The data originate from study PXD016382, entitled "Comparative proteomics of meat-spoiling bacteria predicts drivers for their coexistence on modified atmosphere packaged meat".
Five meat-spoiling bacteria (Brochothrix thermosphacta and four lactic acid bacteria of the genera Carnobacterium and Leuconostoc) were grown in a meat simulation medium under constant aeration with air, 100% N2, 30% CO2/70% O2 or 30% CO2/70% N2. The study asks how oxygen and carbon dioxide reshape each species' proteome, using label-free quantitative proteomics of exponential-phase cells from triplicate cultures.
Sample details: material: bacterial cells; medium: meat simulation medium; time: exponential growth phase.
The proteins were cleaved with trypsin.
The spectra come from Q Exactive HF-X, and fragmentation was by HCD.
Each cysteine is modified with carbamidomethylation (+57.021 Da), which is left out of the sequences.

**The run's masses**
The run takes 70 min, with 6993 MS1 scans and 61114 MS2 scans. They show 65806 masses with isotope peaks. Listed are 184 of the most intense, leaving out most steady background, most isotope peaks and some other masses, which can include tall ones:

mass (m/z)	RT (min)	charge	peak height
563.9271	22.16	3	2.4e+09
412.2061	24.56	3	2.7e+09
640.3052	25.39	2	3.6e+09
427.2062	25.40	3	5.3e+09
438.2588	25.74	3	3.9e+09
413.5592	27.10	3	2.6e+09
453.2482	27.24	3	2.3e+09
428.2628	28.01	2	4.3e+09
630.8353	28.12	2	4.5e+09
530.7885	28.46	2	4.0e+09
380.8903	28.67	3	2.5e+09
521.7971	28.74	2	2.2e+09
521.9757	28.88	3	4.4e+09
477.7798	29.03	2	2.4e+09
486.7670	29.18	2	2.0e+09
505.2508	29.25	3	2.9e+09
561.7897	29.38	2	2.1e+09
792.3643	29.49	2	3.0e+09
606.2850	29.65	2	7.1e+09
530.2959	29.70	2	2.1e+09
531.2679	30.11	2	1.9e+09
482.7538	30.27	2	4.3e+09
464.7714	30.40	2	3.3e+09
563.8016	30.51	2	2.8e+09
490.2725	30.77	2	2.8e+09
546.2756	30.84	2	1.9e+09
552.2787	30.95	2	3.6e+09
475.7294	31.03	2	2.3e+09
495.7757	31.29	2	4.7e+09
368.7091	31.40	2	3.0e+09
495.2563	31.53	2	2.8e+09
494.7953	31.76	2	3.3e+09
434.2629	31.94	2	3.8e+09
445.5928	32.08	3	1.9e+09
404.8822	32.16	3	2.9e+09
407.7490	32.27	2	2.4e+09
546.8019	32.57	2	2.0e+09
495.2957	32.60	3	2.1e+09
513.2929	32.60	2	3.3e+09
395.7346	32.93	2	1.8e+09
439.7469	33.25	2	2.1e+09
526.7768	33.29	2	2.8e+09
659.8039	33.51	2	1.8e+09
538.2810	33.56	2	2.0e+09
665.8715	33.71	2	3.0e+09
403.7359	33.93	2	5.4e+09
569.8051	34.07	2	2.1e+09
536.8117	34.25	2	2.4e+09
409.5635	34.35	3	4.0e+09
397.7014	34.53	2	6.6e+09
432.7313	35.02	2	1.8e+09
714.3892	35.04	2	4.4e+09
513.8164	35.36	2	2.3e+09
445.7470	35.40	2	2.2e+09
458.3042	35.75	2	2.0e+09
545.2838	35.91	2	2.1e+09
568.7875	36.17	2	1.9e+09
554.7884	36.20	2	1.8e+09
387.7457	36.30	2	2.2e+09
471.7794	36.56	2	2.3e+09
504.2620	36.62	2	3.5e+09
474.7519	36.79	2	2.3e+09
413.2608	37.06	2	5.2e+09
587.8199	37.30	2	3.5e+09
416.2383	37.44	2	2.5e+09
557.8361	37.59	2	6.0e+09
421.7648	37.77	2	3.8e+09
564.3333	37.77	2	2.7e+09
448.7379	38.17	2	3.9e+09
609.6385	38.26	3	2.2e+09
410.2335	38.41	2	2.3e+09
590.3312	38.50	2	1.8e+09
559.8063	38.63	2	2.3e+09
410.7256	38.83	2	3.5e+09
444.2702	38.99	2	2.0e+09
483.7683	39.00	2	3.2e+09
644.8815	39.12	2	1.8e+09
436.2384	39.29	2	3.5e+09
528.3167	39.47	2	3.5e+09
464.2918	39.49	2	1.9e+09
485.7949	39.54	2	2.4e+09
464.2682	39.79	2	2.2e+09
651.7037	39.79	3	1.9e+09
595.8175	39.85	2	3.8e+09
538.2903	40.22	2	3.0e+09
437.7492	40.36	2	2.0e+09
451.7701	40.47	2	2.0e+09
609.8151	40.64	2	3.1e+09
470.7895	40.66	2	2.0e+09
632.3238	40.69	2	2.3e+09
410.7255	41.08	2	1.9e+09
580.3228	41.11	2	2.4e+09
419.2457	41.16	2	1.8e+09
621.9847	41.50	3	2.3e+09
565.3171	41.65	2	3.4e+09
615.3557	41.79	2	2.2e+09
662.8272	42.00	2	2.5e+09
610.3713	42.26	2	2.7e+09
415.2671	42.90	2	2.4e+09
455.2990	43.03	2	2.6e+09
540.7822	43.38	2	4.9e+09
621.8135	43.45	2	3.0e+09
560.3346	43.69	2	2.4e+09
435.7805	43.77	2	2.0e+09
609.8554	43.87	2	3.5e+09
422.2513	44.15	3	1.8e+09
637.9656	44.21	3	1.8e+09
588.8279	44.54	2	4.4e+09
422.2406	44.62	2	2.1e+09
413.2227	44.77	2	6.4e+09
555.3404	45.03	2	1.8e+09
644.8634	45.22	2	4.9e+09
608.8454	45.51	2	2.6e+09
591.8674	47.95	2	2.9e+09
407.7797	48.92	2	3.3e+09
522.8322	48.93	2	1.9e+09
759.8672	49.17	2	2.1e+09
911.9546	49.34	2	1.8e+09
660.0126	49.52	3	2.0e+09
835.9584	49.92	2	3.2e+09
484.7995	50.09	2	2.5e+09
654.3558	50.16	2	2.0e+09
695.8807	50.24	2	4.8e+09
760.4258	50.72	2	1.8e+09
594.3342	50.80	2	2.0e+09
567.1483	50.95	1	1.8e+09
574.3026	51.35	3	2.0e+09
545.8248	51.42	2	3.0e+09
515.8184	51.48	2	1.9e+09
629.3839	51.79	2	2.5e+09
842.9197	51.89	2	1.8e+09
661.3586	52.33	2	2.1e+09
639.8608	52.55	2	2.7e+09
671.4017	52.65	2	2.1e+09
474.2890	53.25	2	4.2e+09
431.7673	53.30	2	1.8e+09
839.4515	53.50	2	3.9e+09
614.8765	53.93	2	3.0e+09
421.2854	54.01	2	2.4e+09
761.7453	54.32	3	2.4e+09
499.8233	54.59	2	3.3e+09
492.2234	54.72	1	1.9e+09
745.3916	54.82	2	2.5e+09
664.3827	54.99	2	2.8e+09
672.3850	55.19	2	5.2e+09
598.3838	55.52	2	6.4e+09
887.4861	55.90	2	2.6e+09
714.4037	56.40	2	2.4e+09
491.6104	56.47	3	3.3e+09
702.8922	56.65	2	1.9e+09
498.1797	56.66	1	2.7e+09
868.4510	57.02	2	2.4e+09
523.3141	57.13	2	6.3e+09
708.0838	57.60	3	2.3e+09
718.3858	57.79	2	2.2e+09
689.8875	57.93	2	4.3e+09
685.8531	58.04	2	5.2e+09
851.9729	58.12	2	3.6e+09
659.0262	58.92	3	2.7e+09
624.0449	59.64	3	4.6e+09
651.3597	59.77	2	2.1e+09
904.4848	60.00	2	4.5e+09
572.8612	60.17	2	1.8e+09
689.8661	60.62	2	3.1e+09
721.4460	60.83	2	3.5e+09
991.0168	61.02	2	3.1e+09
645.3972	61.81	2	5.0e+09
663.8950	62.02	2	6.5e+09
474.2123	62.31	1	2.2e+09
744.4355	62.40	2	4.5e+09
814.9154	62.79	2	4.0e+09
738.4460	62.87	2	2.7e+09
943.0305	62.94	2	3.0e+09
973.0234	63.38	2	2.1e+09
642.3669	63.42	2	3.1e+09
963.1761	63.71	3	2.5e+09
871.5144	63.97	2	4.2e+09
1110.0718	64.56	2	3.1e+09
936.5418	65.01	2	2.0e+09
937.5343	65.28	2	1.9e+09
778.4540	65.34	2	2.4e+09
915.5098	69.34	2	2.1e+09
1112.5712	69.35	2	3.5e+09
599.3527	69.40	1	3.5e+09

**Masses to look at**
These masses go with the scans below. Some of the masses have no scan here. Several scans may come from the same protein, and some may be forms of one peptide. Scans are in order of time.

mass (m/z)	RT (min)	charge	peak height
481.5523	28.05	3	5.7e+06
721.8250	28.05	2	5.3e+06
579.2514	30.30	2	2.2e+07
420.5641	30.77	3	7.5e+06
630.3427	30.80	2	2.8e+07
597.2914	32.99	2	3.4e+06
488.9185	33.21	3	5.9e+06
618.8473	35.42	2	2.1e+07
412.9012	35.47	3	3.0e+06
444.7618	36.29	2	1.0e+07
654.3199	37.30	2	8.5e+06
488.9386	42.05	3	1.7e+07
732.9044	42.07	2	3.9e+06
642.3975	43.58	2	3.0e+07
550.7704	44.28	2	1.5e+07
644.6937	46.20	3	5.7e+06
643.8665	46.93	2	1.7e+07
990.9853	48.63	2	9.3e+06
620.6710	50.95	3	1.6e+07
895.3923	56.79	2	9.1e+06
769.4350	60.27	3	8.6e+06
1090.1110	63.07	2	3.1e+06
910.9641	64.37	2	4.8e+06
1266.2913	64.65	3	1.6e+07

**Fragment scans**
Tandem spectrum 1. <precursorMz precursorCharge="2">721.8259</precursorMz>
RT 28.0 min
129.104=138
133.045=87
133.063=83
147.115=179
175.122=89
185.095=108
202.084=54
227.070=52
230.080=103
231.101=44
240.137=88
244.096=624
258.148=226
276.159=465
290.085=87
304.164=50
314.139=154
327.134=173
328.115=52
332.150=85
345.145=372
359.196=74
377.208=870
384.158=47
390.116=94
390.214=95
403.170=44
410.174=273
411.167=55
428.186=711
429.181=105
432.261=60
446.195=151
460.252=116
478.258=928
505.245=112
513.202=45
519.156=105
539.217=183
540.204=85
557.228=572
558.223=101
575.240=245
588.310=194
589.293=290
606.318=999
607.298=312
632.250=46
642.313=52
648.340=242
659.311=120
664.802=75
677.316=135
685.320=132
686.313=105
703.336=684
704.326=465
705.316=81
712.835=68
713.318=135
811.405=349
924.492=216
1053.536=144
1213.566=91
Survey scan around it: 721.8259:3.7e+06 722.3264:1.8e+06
Shortlist:
  NDCELYSEKER - highly likely
Protein: Chromosome partition protein Smc (smc, A0A7Z8CXQ5)
Marked peaks: y6 at 811.405; y5 at 648.340; y7 at 924.492; y8 at 1053.536; p-NH3++ at 713.318; b4 at 519.156; b2 at 230.080; b3 at 390.116; y9 at 1213.566; y1 at 175.122; C(cam) immonium at 133.045; y10++ at 664.802; y3 at 432.261; a2 at 202.084; y2 at 304.164; b5 at 632.250

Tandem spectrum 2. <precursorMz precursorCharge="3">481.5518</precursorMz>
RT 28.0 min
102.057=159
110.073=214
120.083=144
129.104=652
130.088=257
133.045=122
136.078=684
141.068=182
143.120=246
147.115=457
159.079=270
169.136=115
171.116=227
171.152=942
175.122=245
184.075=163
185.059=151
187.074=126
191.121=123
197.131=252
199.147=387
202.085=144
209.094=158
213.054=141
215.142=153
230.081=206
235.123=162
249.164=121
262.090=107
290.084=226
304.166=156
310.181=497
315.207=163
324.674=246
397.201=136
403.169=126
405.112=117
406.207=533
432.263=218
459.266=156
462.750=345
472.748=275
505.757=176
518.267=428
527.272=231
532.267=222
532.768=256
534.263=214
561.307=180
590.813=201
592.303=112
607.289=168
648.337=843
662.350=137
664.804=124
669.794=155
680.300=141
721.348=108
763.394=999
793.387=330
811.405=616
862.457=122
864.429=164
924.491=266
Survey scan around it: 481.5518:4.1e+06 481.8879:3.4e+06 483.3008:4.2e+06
The same neutral mass as scan 1, in a different charge state and at about the same time. Shared peaks include that scan's b2, y1, y2, y3, y5, y6, y7 and y10++.
Shortlist:
  NDCELYSEKER - almost certain
Protein: Chromosome partition protein Smc (smc, A0A7Z8CXQ5)
Marked peaks: y5 at 648.337; Y immonium at 136.078; y6 at 811.405; y6++ at 406.207; y8-H2O++ at 518.267; y7++ at 462.750; y7 at 924.491; y5++ at 324.674; y1 at 175.122; y8++ at 527.272; y3 at 432.263; b2 at 230.081; y4 at 561.307; y9++ at 607.289; E immonium at 102.057; y2 at 304.166; a2 at 202.085; b2-NH3 at 213.054; y6-H2O++ at 397.201; internal-CEL at 403.169; y10++ at 664.804; C(cam) immonium at 133.045; internal-DCE at 405.112

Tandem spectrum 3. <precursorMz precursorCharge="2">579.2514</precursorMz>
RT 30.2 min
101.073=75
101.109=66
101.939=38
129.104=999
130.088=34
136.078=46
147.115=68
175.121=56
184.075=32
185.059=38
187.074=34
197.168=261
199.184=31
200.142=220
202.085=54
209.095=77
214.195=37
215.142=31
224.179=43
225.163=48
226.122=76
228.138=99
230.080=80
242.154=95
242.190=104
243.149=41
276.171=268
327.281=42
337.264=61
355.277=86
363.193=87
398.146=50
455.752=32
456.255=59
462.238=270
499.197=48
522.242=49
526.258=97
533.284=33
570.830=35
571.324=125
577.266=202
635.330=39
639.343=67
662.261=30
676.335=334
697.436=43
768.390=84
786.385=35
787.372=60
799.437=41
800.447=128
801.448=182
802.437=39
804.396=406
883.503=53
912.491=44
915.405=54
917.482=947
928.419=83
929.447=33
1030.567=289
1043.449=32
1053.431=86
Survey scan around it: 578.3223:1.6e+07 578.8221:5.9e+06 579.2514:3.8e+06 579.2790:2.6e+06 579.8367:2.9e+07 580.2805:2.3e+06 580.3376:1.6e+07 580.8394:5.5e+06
Relative to scan 2, the neutral mass is about 285.15 Da lighter. Recurring here: that scan's b2. Moved by the same mass: that scan's y3 to 147.115 (y1 here), y5 to 363.193 (y3 here), y6 to 526.258 (y4 here), y7 to 639.343 (y5 here).
Shortlist:
  NDCELYSEK - highly likely
Protein: Chromosome partition protein Smc (smc, A0A7Z8CXQ5)
Marked peaks: y1-H2O at 129.104; y4 at 526.258; y3 at 363.193; y6 at 768.390; y7 at 928.419; b2 at 230.080; y1 at 147.115; y5 at 639.343; K immonium at 101.109; a2 at 202.085; Y immonium at 136.078; y1-NH3 at 130.088; y8 at 1043.449
Likely interfering peptide: KIIQVDGETR, charge 2, m/z 579.84; its peaks: y1 at 175.121; b2 at 242.190; y2 at 276.171; b3 at 355.277; y4 at 462.238; y5 at 577.266; y6 at 676.335; b6 at 697.436; y7 at 804.396; b8 at 883.503; y8 at 917.482; y9 at 1030.567

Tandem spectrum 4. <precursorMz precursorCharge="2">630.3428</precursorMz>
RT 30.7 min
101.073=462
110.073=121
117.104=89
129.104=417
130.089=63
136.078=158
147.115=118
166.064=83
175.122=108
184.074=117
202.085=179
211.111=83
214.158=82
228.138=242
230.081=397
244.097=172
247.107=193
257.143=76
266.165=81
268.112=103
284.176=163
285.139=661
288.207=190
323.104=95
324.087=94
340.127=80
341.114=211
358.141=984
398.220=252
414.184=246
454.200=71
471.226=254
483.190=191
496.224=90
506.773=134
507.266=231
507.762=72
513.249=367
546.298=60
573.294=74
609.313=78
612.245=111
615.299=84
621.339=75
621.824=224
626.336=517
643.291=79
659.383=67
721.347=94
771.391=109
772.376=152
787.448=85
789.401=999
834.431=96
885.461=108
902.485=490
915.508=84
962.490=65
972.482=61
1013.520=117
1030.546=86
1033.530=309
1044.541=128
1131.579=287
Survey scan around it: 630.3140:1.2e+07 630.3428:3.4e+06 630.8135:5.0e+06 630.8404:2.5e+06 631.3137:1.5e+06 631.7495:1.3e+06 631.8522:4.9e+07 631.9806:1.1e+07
Shortlist:
  KSEQQLEELR - highly likely
Protein: Chromosome partition protein Smc (smc, A0A7Z8CXQ5)
Marked peaks: Q immonium at 101.073; y9 at 1131.579; p-NH3++ at 621.824; y2 at 288.207; y8 at 1044.541; y1 at 175.122; y6 at 787.448; y7 at 915.508; p-H2O++ at 621.339; y5 at 659.383; b8 at 972.482; y4 at 546.298
Likely interfering peptide: NDQLYIDNHK, charge 2, m/z 630.31; its peaks: y1 at 147.115; b2 at 230.081; y2 at 284.176; b3 at 358.141; y3 at 398.220; b4 at 471.226; y4 at 513.249; y5 at 626.336; y6 at 789.401; y7 at 902.485; y8 at 1030.546

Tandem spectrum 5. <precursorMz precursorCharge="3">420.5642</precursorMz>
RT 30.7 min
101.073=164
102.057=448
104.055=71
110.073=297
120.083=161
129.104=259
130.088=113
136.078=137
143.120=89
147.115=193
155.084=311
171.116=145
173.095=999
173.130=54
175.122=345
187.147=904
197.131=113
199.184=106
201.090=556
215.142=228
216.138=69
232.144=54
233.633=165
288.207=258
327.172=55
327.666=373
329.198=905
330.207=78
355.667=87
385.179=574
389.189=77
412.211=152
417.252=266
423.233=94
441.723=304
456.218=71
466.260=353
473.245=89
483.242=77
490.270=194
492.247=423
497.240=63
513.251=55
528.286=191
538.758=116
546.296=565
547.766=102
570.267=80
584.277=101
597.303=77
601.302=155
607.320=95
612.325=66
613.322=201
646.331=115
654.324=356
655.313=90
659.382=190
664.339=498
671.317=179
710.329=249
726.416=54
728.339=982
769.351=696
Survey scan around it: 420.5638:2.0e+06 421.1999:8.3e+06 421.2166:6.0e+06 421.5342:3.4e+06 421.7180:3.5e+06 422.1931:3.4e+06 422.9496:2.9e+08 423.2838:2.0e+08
The same neutral mass as scan 4, at another charge and at about the same time. The peaks in common include that scan's y1, y2, y4 and y5.
Shortlist:
  KSEQQLEELR - almost certain
Protein: Chromosome partition protein Smc (smc, A0A7Z8CXQ5)
Marked peaks: b3++ at 173.095; y4 at 546.296; E immonium at 102.057; y1 at 175.122; y3 at 417.252; y2 at 288.207; y4-H2O at 528.286; y5 at 659.382; Q immonium at 101.073; b5 at 601.302; b5-NH3 at 584.277; b4 at 473.245; b4-NH3 at 456.218; b2 at 216.138; b3-H2O at 327.172

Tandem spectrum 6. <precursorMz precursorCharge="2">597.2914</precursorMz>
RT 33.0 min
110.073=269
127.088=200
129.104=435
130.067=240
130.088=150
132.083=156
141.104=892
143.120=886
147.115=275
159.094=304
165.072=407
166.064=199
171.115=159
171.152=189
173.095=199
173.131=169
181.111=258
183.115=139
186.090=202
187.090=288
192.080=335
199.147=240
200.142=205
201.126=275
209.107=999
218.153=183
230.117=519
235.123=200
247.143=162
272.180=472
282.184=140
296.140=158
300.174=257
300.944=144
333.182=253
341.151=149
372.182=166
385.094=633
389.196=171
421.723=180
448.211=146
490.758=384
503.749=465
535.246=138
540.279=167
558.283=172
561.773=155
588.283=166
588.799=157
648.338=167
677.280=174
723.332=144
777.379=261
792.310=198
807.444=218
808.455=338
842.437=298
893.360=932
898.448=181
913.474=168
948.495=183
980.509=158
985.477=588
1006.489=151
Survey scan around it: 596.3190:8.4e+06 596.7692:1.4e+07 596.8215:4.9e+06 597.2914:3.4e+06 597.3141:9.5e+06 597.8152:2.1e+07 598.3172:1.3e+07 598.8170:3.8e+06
Shortlist:
  AHSFEFQEAK - almost certain
Protein: Chromosome partition protein Smc (smc, A0A7Z8CXQ5)
Marked peaks: b2 at 209.107; y8 at 985.477; y1-H2O at 129.104; y2-NH3 at 201.126; y1 at 147.115; H immonium at 110.073; a2 at 181.111; y2-H2O at 200.142; y2 at 218.153; y7 at 898.448; p-H2O++ at 588.283; b3 at 296.140; y9++ at 561.773; y1-NH3 at 130.088

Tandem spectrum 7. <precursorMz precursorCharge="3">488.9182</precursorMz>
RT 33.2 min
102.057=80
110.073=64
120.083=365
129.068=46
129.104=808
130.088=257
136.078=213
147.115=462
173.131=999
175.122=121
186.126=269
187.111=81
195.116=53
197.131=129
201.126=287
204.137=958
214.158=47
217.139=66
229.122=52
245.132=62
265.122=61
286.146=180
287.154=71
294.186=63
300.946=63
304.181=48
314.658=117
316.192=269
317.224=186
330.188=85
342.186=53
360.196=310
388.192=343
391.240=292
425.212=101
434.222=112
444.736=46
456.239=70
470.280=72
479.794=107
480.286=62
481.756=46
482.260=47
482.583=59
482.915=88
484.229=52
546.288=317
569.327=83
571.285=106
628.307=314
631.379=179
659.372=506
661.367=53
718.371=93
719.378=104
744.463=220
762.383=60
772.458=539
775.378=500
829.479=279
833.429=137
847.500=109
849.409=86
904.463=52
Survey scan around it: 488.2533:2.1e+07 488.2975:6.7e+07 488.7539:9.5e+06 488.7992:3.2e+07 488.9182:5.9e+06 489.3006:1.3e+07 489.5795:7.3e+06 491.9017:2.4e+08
Shortlist:
  QIEMLSSENEKR picked at isotope +1 - about even
Protein: Chromosome partition protein Smc (smc, A0A7Z8CXQ5), if the peptide is right
Marked peaks: y1 at 175.122; y7++ at 425.212; p-H2O+++ iso1 at 482.915; y7 at 849.409; E immonium at 102.057; y6 at 762.383; p-H2O+++ at 482.583; b4-H2O at 484.229; a2 at 214.158; y8++ iso1 at 482.260; y8++ at 481.756

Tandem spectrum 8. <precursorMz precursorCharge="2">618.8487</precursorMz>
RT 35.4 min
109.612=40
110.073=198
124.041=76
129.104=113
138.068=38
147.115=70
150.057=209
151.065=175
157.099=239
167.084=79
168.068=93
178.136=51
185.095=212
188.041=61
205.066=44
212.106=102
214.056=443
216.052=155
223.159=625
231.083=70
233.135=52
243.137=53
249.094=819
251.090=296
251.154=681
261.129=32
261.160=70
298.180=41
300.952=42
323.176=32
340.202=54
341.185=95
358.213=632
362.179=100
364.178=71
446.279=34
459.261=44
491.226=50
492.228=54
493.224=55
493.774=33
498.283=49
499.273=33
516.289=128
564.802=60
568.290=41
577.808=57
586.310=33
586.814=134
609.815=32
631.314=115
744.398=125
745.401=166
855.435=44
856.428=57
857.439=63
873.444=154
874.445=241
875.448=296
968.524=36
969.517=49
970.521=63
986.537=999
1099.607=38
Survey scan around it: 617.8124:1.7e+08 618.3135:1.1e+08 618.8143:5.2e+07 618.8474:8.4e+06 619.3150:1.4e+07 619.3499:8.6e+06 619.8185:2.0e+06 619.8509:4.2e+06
Shortlist:
  HLPSNIEATVR - highly likely
Protein: Chromosome partition protein Smc (smc, A0A7Z8CXQ5)
Marked peaks: y9 at 986.537; b2 at 251.154; y3-NH3 at 358.213; a2 at 223.159; H immonium at 110.073; y9-NH3 at 969.517; internal-LPS at 298.180; y9-H2O at 968.524; y4 at 446.279; y9++ at 493.774; b6-NH3++ at 323.176
Likely interfering peptide: TM(ox)IELDGTPNK, charge 2, m/z 617.81; its peaks: y1 at 147.115; b2 at 249.094; y2 at 261.160; b3 at 362.179; y4 at 459.261; b4 at 491.226; y6 at 631.314; y7 at 744.398; y8 at 873.444

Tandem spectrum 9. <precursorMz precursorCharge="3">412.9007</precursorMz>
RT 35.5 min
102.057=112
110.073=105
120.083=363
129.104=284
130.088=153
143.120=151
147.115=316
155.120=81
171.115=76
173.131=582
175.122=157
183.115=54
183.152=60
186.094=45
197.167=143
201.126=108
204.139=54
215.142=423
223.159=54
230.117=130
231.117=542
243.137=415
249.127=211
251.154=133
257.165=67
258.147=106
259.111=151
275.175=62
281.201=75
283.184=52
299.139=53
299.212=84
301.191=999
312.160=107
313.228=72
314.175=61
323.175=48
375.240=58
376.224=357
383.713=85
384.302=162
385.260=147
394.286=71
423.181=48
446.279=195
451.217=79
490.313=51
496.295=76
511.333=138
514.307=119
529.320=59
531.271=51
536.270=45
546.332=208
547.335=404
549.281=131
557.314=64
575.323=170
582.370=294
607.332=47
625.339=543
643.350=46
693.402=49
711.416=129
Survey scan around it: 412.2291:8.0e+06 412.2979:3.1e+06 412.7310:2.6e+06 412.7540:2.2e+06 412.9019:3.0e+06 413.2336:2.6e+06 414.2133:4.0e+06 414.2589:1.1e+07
Shortlist:
  HLPSNIEATVR - highly likely
Protein: Chromosome partition protein Smc (smc, A0A7Z8CXQ5)
Marked peaks: y4 at 446.279; y5 at 575.323; y1 at 175.122; b2 at 251.154; b5 at 549.281; E immonium at 102.057; H immonium at 110.073; y2-NH3 at 257.165; y5-H2O at 557.314; y3 at 375.240; a2 at 223.159; b5-H2O at 531.271; b6-NH3++ at 323.175

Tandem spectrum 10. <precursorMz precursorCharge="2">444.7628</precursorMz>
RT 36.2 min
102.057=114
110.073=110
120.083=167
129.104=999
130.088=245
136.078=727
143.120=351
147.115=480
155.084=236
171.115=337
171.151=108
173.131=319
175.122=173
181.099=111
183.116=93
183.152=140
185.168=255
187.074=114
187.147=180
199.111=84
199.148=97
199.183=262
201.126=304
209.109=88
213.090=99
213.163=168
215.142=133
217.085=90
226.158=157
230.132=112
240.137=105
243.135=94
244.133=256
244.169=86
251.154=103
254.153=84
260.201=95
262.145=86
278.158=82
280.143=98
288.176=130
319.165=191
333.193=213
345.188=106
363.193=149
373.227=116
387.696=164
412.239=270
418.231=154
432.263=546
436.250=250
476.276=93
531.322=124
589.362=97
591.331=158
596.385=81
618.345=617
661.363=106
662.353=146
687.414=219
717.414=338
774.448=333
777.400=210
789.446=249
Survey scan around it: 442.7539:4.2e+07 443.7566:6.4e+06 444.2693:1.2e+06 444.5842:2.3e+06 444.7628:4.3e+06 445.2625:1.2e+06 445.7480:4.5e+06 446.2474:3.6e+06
Shortlist:
  VAELLSEK - almost certain
Protein: Chromosome partition protein Smc (smc, A0A7Z8CXQ5)
Marked peaks: y1-H2O at 129.104; y1 at 147.115; a2 at 143.120; b2 at 171.115; p-NH3++ at 436.250; y7 at 789.446; y1-NH3 at 130.088; y3 at 363.193; E immonium at 102.057; y4-NH3++ at 230.132; y5 at 589.362; y4 at 476.276

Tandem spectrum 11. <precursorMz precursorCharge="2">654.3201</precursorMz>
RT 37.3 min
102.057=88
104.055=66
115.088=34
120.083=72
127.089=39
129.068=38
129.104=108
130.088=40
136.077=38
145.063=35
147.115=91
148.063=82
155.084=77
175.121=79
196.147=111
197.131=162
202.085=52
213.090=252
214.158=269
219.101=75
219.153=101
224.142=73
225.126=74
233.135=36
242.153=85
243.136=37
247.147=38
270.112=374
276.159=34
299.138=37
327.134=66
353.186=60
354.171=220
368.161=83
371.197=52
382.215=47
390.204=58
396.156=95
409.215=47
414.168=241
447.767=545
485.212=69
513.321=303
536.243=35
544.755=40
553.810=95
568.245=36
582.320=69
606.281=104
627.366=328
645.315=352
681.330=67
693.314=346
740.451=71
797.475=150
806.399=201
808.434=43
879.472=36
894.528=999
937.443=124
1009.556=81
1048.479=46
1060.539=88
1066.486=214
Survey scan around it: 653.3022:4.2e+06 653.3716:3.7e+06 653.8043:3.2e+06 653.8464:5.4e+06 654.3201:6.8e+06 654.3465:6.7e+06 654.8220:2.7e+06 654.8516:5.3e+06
Shortlist:
  QIEMLSSENEK - almost certain
Protein: Chromosome partition protein Smc (smc, A0A7Z8CXQ5)
Marked peaks: p-H2O++ at 645.315; y6 at 693.314; a2 at 214.158; b3-NH3 at 354.171; y9 at 1066.486; y7 at 806.399; y8 at 937.443; y1-H2O at 129.104; y5 at 606.281; y1 at 147.115; E immonium at 102.057; b2 at 242.153; b2-NH3 at 225.126; b2-H2O at 224.142; b4-NH3 at 485.212; M immonium at 104.055; b3-H2O at 353.186; y3 at 390.204; b3 at 371.197; y9-H2O at 1048.479; y1-NH3 at 130.088; y2 at 276.159
Likely interfering peptide: SGGPDPGINPQLR, charge 2, m/z 654.35; its peaks: b2 at 145.063; y1 at 175.121; b3 at 202.085; b4 at 299.138; b5 at 414.168; y4 at 513.321; b7 at 568.245; y5 at 627.366; b8 at 681.330; y6 at 740.451; y7 at 797.475; y8 at 894.528; y9 at 1009.556

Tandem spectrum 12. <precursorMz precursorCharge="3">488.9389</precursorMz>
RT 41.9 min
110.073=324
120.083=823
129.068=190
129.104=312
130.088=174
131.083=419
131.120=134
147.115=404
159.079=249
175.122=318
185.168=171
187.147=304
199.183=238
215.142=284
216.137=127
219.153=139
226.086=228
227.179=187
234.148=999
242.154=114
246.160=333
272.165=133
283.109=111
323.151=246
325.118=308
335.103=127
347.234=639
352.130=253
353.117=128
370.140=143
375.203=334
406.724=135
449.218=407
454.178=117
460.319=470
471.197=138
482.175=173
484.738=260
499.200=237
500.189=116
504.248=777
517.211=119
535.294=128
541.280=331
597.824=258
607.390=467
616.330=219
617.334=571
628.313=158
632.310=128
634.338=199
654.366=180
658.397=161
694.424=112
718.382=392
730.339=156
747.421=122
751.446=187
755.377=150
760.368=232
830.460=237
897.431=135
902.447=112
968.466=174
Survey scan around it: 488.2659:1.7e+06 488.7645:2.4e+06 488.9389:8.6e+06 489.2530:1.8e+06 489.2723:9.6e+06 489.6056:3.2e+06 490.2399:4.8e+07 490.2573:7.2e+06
Shortlist:
  ANHPLTLTLEEAR - almost certain
Protein: Chromosome partition protein Smc (smc, A0A7Z8CXQ5)
Marked peaks: y4 at 504.248; y5 at 617.334; y6 at 718.382; y3 at 375.203; y2 at 246.160; H immonium at 110.073; y1 at 175.122; b3 at 323.151; b8-H2O at 830.460; b6-H2O at 616.330; b6 at 634.338; b7 at 747.421
Likely interfering peptide: SALLIAHQDDINR, charge 3, m/z 489.27; its peaks: b2 at 159.079; b3 at 272.165; y5 at 632.310; y6 at 760.368; y7 at 897.431; y8 at 968.466

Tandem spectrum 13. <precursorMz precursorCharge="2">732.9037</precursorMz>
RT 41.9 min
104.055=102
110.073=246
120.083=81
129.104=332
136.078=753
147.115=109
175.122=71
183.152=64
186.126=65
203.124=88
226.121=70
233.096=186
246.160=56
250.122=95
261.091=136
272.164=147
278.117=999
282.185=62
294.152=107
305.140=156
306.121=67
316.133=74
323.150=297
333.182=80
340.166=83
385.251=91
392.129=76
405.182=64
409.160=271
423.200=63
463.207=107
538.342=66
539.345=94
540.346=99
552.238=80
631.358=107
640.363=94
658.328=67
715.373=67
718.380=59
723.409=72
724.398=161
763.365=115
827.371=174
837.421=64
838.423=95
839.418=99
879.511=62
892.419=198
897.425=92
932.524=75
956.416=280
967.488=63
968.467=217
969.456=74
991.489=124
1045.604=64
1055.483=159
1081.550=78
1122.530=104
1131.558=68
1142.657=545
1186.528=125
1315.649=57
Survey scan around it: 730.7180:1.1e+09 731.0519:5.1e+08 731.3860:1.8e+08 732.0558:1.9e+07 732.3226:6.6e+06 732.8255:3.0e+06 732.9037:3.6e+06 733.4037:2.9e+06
Same neutral mass as scan 12, in a different charge state and at about the same time. Shared peaks include scan 12's b3, y1, y2 and y6.
Shortlist:
  ANHPLTLTLEEAR - almost certain
Protein: Chromosome partition protein Smc (smc, A0A7Z8CXQ5)
Marked peaks: y10 at 1142.657; b3 at 323.150; H immonium at 110.073; b3-H2O at 305.140; y11-H2O++ at 631.358; y11++ at 640.363; y8 at 932.524; y1 at 175.122; b3-NH3 at 306.121; y9 at 1045.604; y6 at 718.380; y2 at 246.160
Likely interfering peptide: YNMVEFQEEM(ox)K, charge 2, m/z 732.32; its peaks: y1 at 147.115; b2 at 278.117; y2 at 294.152; b3 at 409.160; y3 at 423.200; y4 at 552.238; y6 at 827.371; y7 at 956.416; y8 at 1055.483; y9 at 1186.528

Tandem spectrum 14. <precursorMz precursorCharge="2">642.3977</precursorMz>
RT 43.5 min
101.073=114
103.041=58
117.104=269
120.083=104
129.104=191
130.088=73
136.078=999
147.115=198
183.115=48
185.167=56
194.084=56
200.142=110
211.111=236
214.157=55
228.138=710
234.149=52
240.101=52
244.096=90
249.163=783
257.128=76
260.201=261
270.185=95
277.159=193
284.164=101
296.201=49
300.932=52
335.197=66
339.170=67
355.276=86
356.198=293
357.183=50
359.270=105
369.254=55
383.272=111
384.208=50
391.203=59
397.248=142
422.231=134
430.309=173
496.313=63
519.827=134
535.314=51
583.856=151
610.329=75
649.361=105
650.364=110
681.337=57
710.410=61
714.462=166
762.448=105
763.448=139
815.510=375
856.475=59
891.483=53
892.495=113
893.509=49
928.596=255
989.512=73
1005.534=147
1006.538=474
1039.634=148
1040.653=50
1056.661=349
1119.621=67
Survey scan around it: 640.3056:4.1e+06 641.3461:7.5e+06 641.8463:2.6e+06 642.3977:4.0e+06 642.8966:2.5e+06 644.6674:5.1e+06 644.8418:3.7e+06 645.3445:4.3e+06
Shortlist:
  VQQLTANVAVIK - almost certain
Protein: Chromosome partition protein Smc (smc, A0A7Z8CXQ5)
Marked peaks: b2 at 228.138; y8 at 815.510; y10 at 1056.661; b3 at 356.198; y2 at 260.201; y9 at 928.596; b2-NH3 at 211.111; y1 at 147.115; y1-H2O at 129.104; y4 at 430.309; y7 at 714.462; y11-H2O++ at 583.856; y10-NH3 at 1039.634; y10-H2O++ at 519.827; Q immonium at 101.073; internal-VAVI at 383.272; a2 at 200.142; y3 at 359.270; internal-VAV at 270.185; y1-NH3 at 130.088; b3-NH3 at 339.170
Likely interfering peptide: YLNELNLSTSK, charge 2, m/z 641.35; its peaks: y2 at 234.149; b2 at 277.159; y3 at 335.197; b3 at 391.203; y4 at 422.231; y5 at 535.314; y6 at 649.361; y7 at 762.448; y9 at 1005.534

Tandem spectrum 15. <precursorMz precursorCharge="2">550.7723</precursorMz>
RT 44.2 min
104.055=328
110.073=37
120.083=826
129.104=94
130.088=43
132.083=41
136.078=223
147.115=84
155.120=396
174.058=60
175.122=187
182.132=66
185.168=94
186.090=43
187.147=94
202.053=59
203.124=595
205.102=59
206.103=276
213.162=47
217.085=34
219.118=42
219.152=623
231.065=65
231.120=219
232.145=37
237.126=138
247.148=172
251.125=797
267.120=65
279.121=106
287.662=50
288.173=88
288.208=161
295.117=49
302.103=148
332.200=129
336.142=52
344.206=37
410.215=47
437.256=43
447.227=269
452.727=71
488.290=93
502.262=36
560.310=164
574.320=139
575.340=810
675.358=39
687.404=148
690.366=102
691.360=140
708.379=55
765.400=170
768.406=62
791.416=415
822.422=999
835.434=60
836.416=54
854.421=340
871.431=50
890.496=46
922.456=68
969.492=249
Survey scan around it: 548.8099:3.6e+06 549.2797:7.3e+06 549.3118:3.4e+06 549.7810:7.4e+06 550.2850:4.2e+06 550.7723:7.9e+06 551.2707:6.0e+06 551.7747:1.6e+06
Shortlist:
  MFGGGYAELR - almost certain
Protein: Chromosome partition protein Smc (smc, A0A7Z8CXQ5)
Marked peaks: y8 at 822.422; F immonium at 120.083; a2 at 251.125; M immonium at 104.055; y9 at 969.492; Y immonium at 136.078; y1 at 175.122; y7 at 765.400; y2 at 288.208; b2 at 279.121; y6-H2O at 690.366; y4 at 488.290; y6 at 708.379; b3 at 336.142

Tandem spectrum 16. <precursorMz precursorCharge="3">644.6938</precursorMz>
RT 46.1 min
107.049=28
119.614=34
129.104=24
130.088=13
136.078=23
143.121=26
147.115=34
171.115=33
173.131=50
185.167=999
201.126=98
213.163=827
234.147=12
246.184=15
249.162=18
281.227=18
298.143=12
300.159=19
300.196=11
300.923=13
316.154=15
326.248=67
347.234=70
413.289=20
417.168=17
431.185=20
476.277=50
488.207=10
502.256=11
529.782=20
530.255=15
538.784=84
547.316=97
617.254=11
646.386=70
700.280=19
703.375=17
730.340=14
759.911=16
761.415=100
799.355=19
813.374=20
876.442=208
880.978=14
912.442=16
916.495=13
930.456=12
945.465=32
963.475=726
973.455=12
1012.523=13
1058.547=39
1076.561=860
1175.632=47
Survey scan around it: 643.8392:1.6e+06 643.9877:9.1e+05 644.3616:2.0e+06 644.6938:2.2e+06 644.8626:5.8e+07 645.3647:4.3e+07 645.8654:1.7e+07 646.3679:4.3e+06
Shortlist:
  VAELLSEKETLENQLSK picked at isotope +1 - highly likely
Protein: Chromosome partition protein Smc (smc, A0A7Z8CXQ5)
Marked peaks: y3 at 347.234; y1 at 147.115; b2 at 171.115; a2 at 143.121; y1-H2O at 129.104; b3 at 300.159; y12++ at 703.375; y13++ at 759.911; y15++ at 880.978; y1-NH3 at 130.088; y16++ at 916.495; y2 at 234.147

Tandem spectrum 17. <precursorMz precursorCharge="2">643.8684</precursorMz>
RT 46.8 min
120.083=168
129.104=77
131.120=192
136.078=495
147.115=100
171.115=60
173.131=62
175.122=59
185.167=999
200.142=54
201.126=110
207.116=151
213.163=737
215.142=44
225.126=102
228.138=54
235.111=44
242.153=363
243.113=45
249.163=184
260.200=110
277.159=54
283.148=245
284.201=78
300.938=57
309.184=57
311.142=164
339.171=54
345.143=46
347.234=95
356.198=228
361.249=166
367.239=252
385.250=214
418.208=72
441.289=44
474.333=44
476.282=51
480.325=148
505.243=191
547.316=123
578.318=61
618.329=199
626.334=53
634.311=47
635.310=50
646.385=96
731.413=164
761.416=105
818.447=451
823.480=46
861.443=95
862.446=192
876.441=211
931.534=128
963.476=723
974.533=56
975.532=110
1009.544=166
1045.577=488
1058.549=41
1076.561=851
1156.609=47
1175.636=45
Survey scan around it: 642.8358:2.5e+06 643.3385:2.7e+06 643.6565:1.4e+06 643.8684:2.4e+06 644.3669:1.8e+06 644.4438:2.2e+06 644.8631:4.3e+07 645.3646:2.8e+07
Shortlist:
  LQNLSLLSGGER - almost certain
Protein: Chromosome partition protein Smc (smc, A0A7Z8CXQ5)
Marked peaks: y10 at 1045.577; y8 at 818.447; b2 at 242.153; b3 at 356.198; y6 at 618.329; y5 at 505.243; y7 at 731.413; y9 at 931.534; b2-NH3 at 225.126; y4 at 418.208; y11-H2O++ at 578.318; y1 at 175.122; b3-NH3 at 339.171; y11-NH3 at 1156.609
Likely interfering peptide: LVISDDVAETVK, charge 2, m/z 644.86; its peaks: y1 at 147.115; b2 at 213.163; y3 at 347.234; y5 at 547.316; y6 at 646.385; y7 at 761.416; y8 at 876.441; y9 at 963.476; y10 at 1076.561; y11 at 1175.636

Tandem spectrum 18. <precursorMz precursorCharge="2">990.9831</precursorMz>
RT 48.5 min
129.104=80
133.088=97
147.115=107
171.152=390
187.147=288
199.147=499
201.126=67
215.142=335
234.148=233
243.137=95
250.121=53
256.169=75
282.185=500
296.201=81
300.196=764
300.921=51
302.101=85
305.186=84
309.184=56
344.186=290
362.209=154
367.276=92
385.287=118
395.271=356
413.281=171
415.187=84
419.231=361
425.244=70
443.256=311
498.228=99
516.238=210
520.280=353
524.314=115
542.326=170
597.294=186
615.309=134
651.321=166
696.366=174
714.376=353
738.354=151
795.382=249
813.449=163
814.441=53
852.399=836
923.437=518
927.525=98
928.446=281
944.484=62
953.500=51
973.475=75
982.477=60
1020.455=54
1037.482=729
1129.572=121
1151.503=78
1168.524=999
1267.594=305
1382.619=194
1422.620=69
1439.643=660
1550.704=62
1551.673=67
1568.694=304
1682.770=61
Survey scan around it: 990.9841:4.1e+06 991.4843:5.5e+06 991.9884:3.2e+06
Shortlist:
  VVTLEGDVMNAGGSMTGGASK - almost certain
Protein: Chromosome partition protein Smc (smc, A0A7Z8CXQ5)
Marked peaks: y13 at 1168.524; y10 at 852.399; b3 at 300.196; y12 at 1037.482; y16 at 1439.643; y11 at 923.437; b3-H2O at 282.185; b2 at 199.147; a2 at 171.152; y5 at 419.231; b4-H2O at 395.271; y6 at 520.280; b7 at 714.376; internal-TL at 215.142; internal-VTLE at 443.256; y14 at 1267.594; y17 at 1568.694; internal-TLE at 344.186; internal-TL-CO at 187.147; y9 at 795.382; y2 at 234.148; y15 at 1382.619; b7-H2O at 696.366; b4 at 413.281; b5 at 542.326; y7 at 651.321; b8 at 813.449; y4 at 362.209; y8 at 738.354; b11 at 1129.572; a4 at 385.287; b5-H2O at 524.314; y1 at 147.115; internal-LE at 243.137; internal-EGD at 302.101; internal-LEGD at 415.187; y3 at 305.186; y1-H2O at 129.104; y13-NH3 at 1151.503; y16-NH3 at 1422.620; internal-VT at 201.126; y17-NH3 at 1551.673; b9 at 944.484; p-NH3++ at 982.477; y12-NH3 at 1020.455

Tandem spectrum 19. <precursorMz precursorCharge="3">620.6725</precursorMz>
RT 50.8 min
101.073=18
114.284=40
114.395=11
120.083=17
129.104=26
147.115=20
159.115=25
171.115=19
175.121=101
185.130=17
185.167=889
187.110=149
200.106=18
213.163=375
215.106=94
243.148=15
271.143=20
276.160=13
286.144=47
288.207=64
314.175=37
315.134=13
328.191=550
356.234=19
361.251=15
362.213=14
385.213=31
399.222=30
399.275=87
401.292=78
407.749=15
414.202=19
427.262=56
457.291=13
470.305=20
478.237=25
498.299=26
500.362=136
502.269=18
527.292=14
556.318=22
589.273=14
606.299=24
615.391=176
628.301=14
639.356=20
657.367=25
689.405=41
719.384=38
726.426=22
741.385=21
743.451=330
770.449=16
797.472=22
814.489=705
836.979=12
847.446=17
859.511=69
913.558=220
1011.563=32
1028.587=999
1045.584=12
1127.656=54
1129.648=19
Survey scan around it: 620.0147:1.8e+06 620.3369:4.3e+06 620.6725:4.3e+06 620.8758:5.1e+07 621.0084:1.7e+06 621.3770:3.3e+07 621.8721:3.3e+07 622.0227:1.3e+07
Shortlist:
  KNELATLNQQIQAMEK picked at isotope +1 - highly likely
Protein: Chromosome partition protein Smc (smc, A0A7Z8CXQ5)
Marked peaks: y6 at 719.384; y1-H2O at 129.104; y4 at 478.237; b6 at 657.367; y5 at 606.299; b5 at 556.318; b6-H2O at 639.356; y1 at 147.115; Q immonium at 101.073; y7 at 847.446; b7 at 770.449; b2 at 243.148; y5-NH3 at 589.273; y2 at 276.160

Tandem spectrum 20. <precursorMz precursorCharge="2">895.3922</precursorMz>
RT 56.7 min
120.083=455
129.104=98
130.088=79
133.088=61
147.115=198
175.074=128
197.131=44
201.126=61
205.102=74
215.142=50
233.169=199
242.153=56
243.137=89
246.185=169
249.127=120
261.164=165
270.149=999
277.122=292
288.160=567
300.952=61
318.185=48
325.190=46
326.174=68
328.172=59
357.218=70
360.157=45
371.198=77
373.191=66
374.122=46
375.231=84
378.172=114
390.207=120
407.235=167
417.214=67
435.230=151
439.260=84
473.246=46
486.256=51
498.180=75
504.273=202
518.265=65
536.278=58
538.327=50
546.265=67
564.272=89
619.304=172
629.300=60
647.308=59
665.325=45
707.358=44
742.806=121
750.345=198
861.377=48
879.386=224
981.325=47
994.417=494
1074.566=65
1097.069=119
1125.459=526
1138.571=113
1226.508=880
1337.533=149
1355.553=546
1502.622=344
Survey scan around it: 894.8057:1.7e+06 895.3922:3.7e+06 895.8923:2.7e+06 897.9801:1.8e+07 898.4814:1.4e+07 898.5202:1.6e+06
Shortlist:
  SSLFETMDEMDEEVK - almost certain
Protein: Chromosome partition protein Smc (smc, A0A7Z8CXQ5)
Marked peaks: b3-H2O at 270.149; y10 at 1226.508; b3 at 288.160; y11 at 1355.553; y9 at 1125.459; y8 at 994.417; F immonium at 120.083; y12 at 1502.622; internal-FE at 277.122; y7 at 879.386; y4 at 504.273; internal-LF-CO at 233.169; y6 at 750.345; y1 at 147.115; y5 at 619.304; y2 at 246.185; a4 at 407.235; internal-LF at 261.164; b4 at 435.230; y11-H2O at 1337.533; b2 at 175.074; y12-H2O++ at 742.806; internal-LFE at 390.207; internal-FE-CO at 249.127; internal-FET at 378.172; y1-H2O at 129.104; b5 at 564.272; y3 at 375.231; y1-NH3 at 130.088; y3-H2O at 357.218; b5-H2O at 546.265; internal-SL at 201.126; b6-H2O at 647.308; a5 at 536.278; y7-H2O at 861.377; internal-DEE at 374.122; b6 at 665.325

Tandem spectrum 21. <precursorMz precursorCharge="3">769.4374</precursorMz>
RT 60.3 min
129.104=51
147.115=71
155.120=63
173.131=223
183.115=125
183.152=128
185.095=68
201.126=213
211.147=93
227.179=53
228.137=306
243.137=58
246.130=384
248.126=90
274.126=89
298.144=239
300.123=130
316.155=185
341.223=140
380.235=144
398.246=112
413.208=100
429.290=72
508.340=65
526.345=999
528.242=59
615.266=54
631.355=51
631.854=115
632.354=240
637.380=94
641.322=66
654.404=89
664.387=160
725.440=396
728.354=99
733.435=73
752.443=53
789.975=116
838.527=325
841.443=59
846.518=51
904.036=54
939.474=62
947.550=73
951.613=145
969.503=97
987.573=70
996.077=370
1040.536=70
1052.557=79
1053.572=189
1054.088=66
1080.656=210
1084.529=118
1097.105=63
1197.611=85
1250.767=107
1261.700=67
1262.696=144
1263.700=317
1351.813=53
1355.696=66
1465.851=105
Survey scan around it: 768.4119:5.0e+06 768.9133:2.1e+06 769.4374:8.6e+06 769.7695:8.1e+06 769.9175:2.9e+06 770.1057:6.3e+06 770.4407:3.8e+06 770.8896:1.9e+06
Shortlist:
  LSDPSDLLNTGIEIIAQPPGKK - almost certain
Protein: Chromosome partition protein Smc (smc, A0A7Z8CXQ5)
Marked peaks: y5 at 526.345; y7 at 725.440; y19++ at 996.077; y8 at 838.527; b3-H2O at 298.144; a2 at 173.131; b2 at 201.126; y10 at 1080.656; b3 at 316.155; y19+++ at 664.387; y9 at 951.613; internal-PPGK at 380.235; internal-SDP at 300.123; b2-H2O at 183.115; y15++ at 789.975; y12 at 1250.767; y14 at 1465.851; b4 at 413.208; b7 at 728.354; y6-NH3 at 637.380; y6 at 654.404; y14++ at 733.435; y18++ at 947.550; y4 at 429.290; y1 at 147.115; y19-NH3++ at 987.573; internal-PS at 185.095; b13 at 1355.696; y21++ at 1097.105; b8 at 841.443; internal-IE at 243.137; y17++ at 904.036; b6 at 615.266; y13 at 1351.813; internal-LL at 227.179; y16++ at 846.518; y1-H2O at 129.104
Likely interfering peptide: LNILDGPFYVQMK, charge 2, m/z 769.42; its peaks: b2 at 228.137; b3 at 341.223; y8 at 969.503; y9 at 1084.529; y10 at 1197.611

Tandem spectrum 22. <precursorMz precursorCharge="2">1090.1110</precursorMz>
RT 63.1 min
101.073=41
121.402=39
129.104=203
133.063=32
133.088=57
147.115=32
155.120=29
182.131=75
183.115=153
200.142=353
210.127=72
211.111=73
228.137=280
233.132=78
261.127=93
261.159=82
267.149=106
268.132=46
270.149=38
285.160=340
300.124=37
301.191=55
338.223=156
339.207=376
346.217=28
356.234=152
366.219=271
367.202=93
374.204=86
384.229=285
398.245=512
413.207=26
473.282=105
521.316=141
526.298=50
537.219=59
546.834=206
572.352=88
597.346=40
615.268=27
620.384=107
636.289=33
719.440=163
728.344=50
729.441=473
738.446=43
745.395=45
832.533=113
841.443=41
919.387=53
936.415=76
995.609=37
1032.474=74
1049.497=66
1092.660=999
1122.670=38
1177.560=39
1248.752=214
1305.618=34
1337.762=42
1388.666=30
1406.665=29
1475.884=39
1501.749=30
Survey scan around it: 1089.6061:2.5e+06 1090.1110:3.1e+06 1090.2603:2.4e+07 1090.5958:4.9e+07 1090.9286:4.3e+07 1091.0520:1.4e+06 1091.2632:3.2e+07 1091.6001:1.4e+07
Shortlist:
  LSDPSDLLNTGIEIIAQPPGK picked at isotope +1 - highly likely
Protein: Chromosome partition protein Smc (smc, A0A7Z8CXQ5)
Marked peaks: y4 at 398.245; y1-H2O at 129.104; b2-H2O at 183.115; y3 at 301.191; b7 at 728.344; y5 at 526.298; y13 at 1337.762; Q immonium at 101.073; b8 at 841.443; y6 at 597.346; y11 at 1122.670; y1 at 147.115; b6 at 615.268; b4 at 413.207

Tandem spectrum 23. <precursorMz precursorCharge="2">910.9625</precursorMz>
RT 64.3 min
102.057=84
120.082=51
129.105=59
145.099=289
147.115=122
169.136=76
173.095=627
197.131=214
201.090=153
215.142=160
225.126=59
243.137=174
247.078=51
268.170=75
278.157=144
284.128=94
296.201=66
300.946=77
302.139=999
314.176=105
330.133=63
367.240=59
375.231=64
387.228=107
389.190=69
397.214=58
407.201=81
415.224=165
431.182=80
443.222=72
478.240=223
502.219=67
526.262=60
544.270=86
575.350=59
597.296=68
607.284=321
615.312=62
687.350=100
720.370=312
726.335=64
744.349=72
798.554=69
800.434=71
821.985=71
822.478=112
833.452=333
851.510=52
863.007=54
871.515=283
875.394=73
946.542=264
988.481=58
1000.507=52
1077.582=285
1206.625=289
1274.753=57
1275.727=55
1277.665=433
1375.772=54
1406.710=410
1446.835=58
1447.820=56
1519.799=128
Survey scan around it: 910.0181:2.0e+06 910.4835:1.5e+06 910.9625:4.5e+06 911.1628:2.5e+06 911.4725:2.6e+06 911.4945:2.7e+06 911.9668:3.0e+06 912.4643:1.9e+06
Shortlist:
  TAEIEAEMLLIEAEMK - highly likely
Protein: Chromosome partition protein Smc (smc, A0A7Z8CXQ5)
Marked peaks: b3 at 302.139; b2 at 173.095; y11 at 1277.665; y12 at 1406.710; y7 at 833.452; y5 at 607.284; y6 at 720.370; y10 at 1206.625; a2 at 145.099; y9 at 1077.582; y8 at 946.542; y4 at 478.240; internal-EI at 243.137; b4 at 415.224; internal-EI-CO at 215.142; internal-AE at 201.090; y2 at 278.157; y13 at 1519.799; y1 at 147.115; a4 at 387.228; internal-AEI at 314.176; b3-H2O at 284.128; b5 at 544.270; E immonium at 102.057; y3 at 407.201; b8 at 875.394; b7 at 744.349; internal-AEIE at 443.222; y3-H2O at 389.190; b6-H2O at 597.296; b7-H2O at 726.335; internal-EAE at 330.133; b6 at 615.312; b5-H2O at 526.262; y1-H2O at 129.105; internal-EI-H2O at 225.126; b4-H2O at 397.214; b9 at 988.481

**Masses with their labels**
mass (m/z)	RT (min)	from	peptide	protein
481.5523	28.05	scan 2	NDCELYSEKER	smc
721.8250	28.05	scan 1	NDCELYSEKER	smc
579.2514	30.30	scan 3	NDCELYSEK	smc
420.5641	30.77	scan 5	KSEQQLEELR	smc
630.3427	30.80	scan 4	KSEQQLEELR	smc
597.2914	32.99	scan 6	AHSFEFQEAK	smc
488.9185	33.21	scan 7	QIEMLSSENEKR picked at isotope +1 (uncertain)	smc, if the peptide is right
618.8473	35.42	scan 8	HLPSNIEATVR	smc
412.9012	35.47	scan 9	HLPSNIEATVR	smc
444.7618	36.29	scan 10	VAELLSEK	smc
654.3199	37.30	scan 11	QIEMLSSENEK	smc
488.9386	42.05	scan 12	ANHPLTLTLEEAR	smc
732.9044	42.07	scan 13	ANHPLTLTLEEAR	smc
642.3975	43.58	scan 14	VQQLTANVAVIK	smc
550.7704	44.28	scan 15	MFGGGYAELR	smc
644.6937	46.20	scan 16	VAELLSEKETLENQLSK picked at isotope +1	smc
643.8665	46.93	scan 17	LQNLSLLSGGER	smc
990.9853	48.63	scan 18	VVTLEGDVMNAGGSMTGGASK	smc
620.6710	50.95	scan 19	KNELATLNQQIQAMEK picked at isotope +1	smc
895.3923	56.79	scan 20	SSLFETMDEMDEEVK	smc
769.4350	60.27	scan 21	LSDPSDLLNTGIEIIAQPPGKK	smc
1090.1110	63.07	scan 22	LSDPSDLLNTGIEIIAQPPGK picked at isotope +1	smc
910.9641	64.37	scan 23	TAEIEAEMLLIEAEMK	smc
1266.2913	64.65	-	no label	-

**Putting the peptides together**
- Scans 1, 2, 3, 4, 5, 6, 8, 9, 10, 11, 12, 13, 14, 15, 16, 17, 18, 19, 20, 21, 22 and 23: 18 peptides of Chromosome partition protein Smc (smc, A0A7Z8CXQ5). These scans cover residues 584-594, 646-666, 677-692, 710-719, 734-744, 752-761, 771-786, 791-801, 813-824, 876-892, 959-971, 1017-1031 and 1052-1095 of its 1192 residues. Scan 7 may belong here too.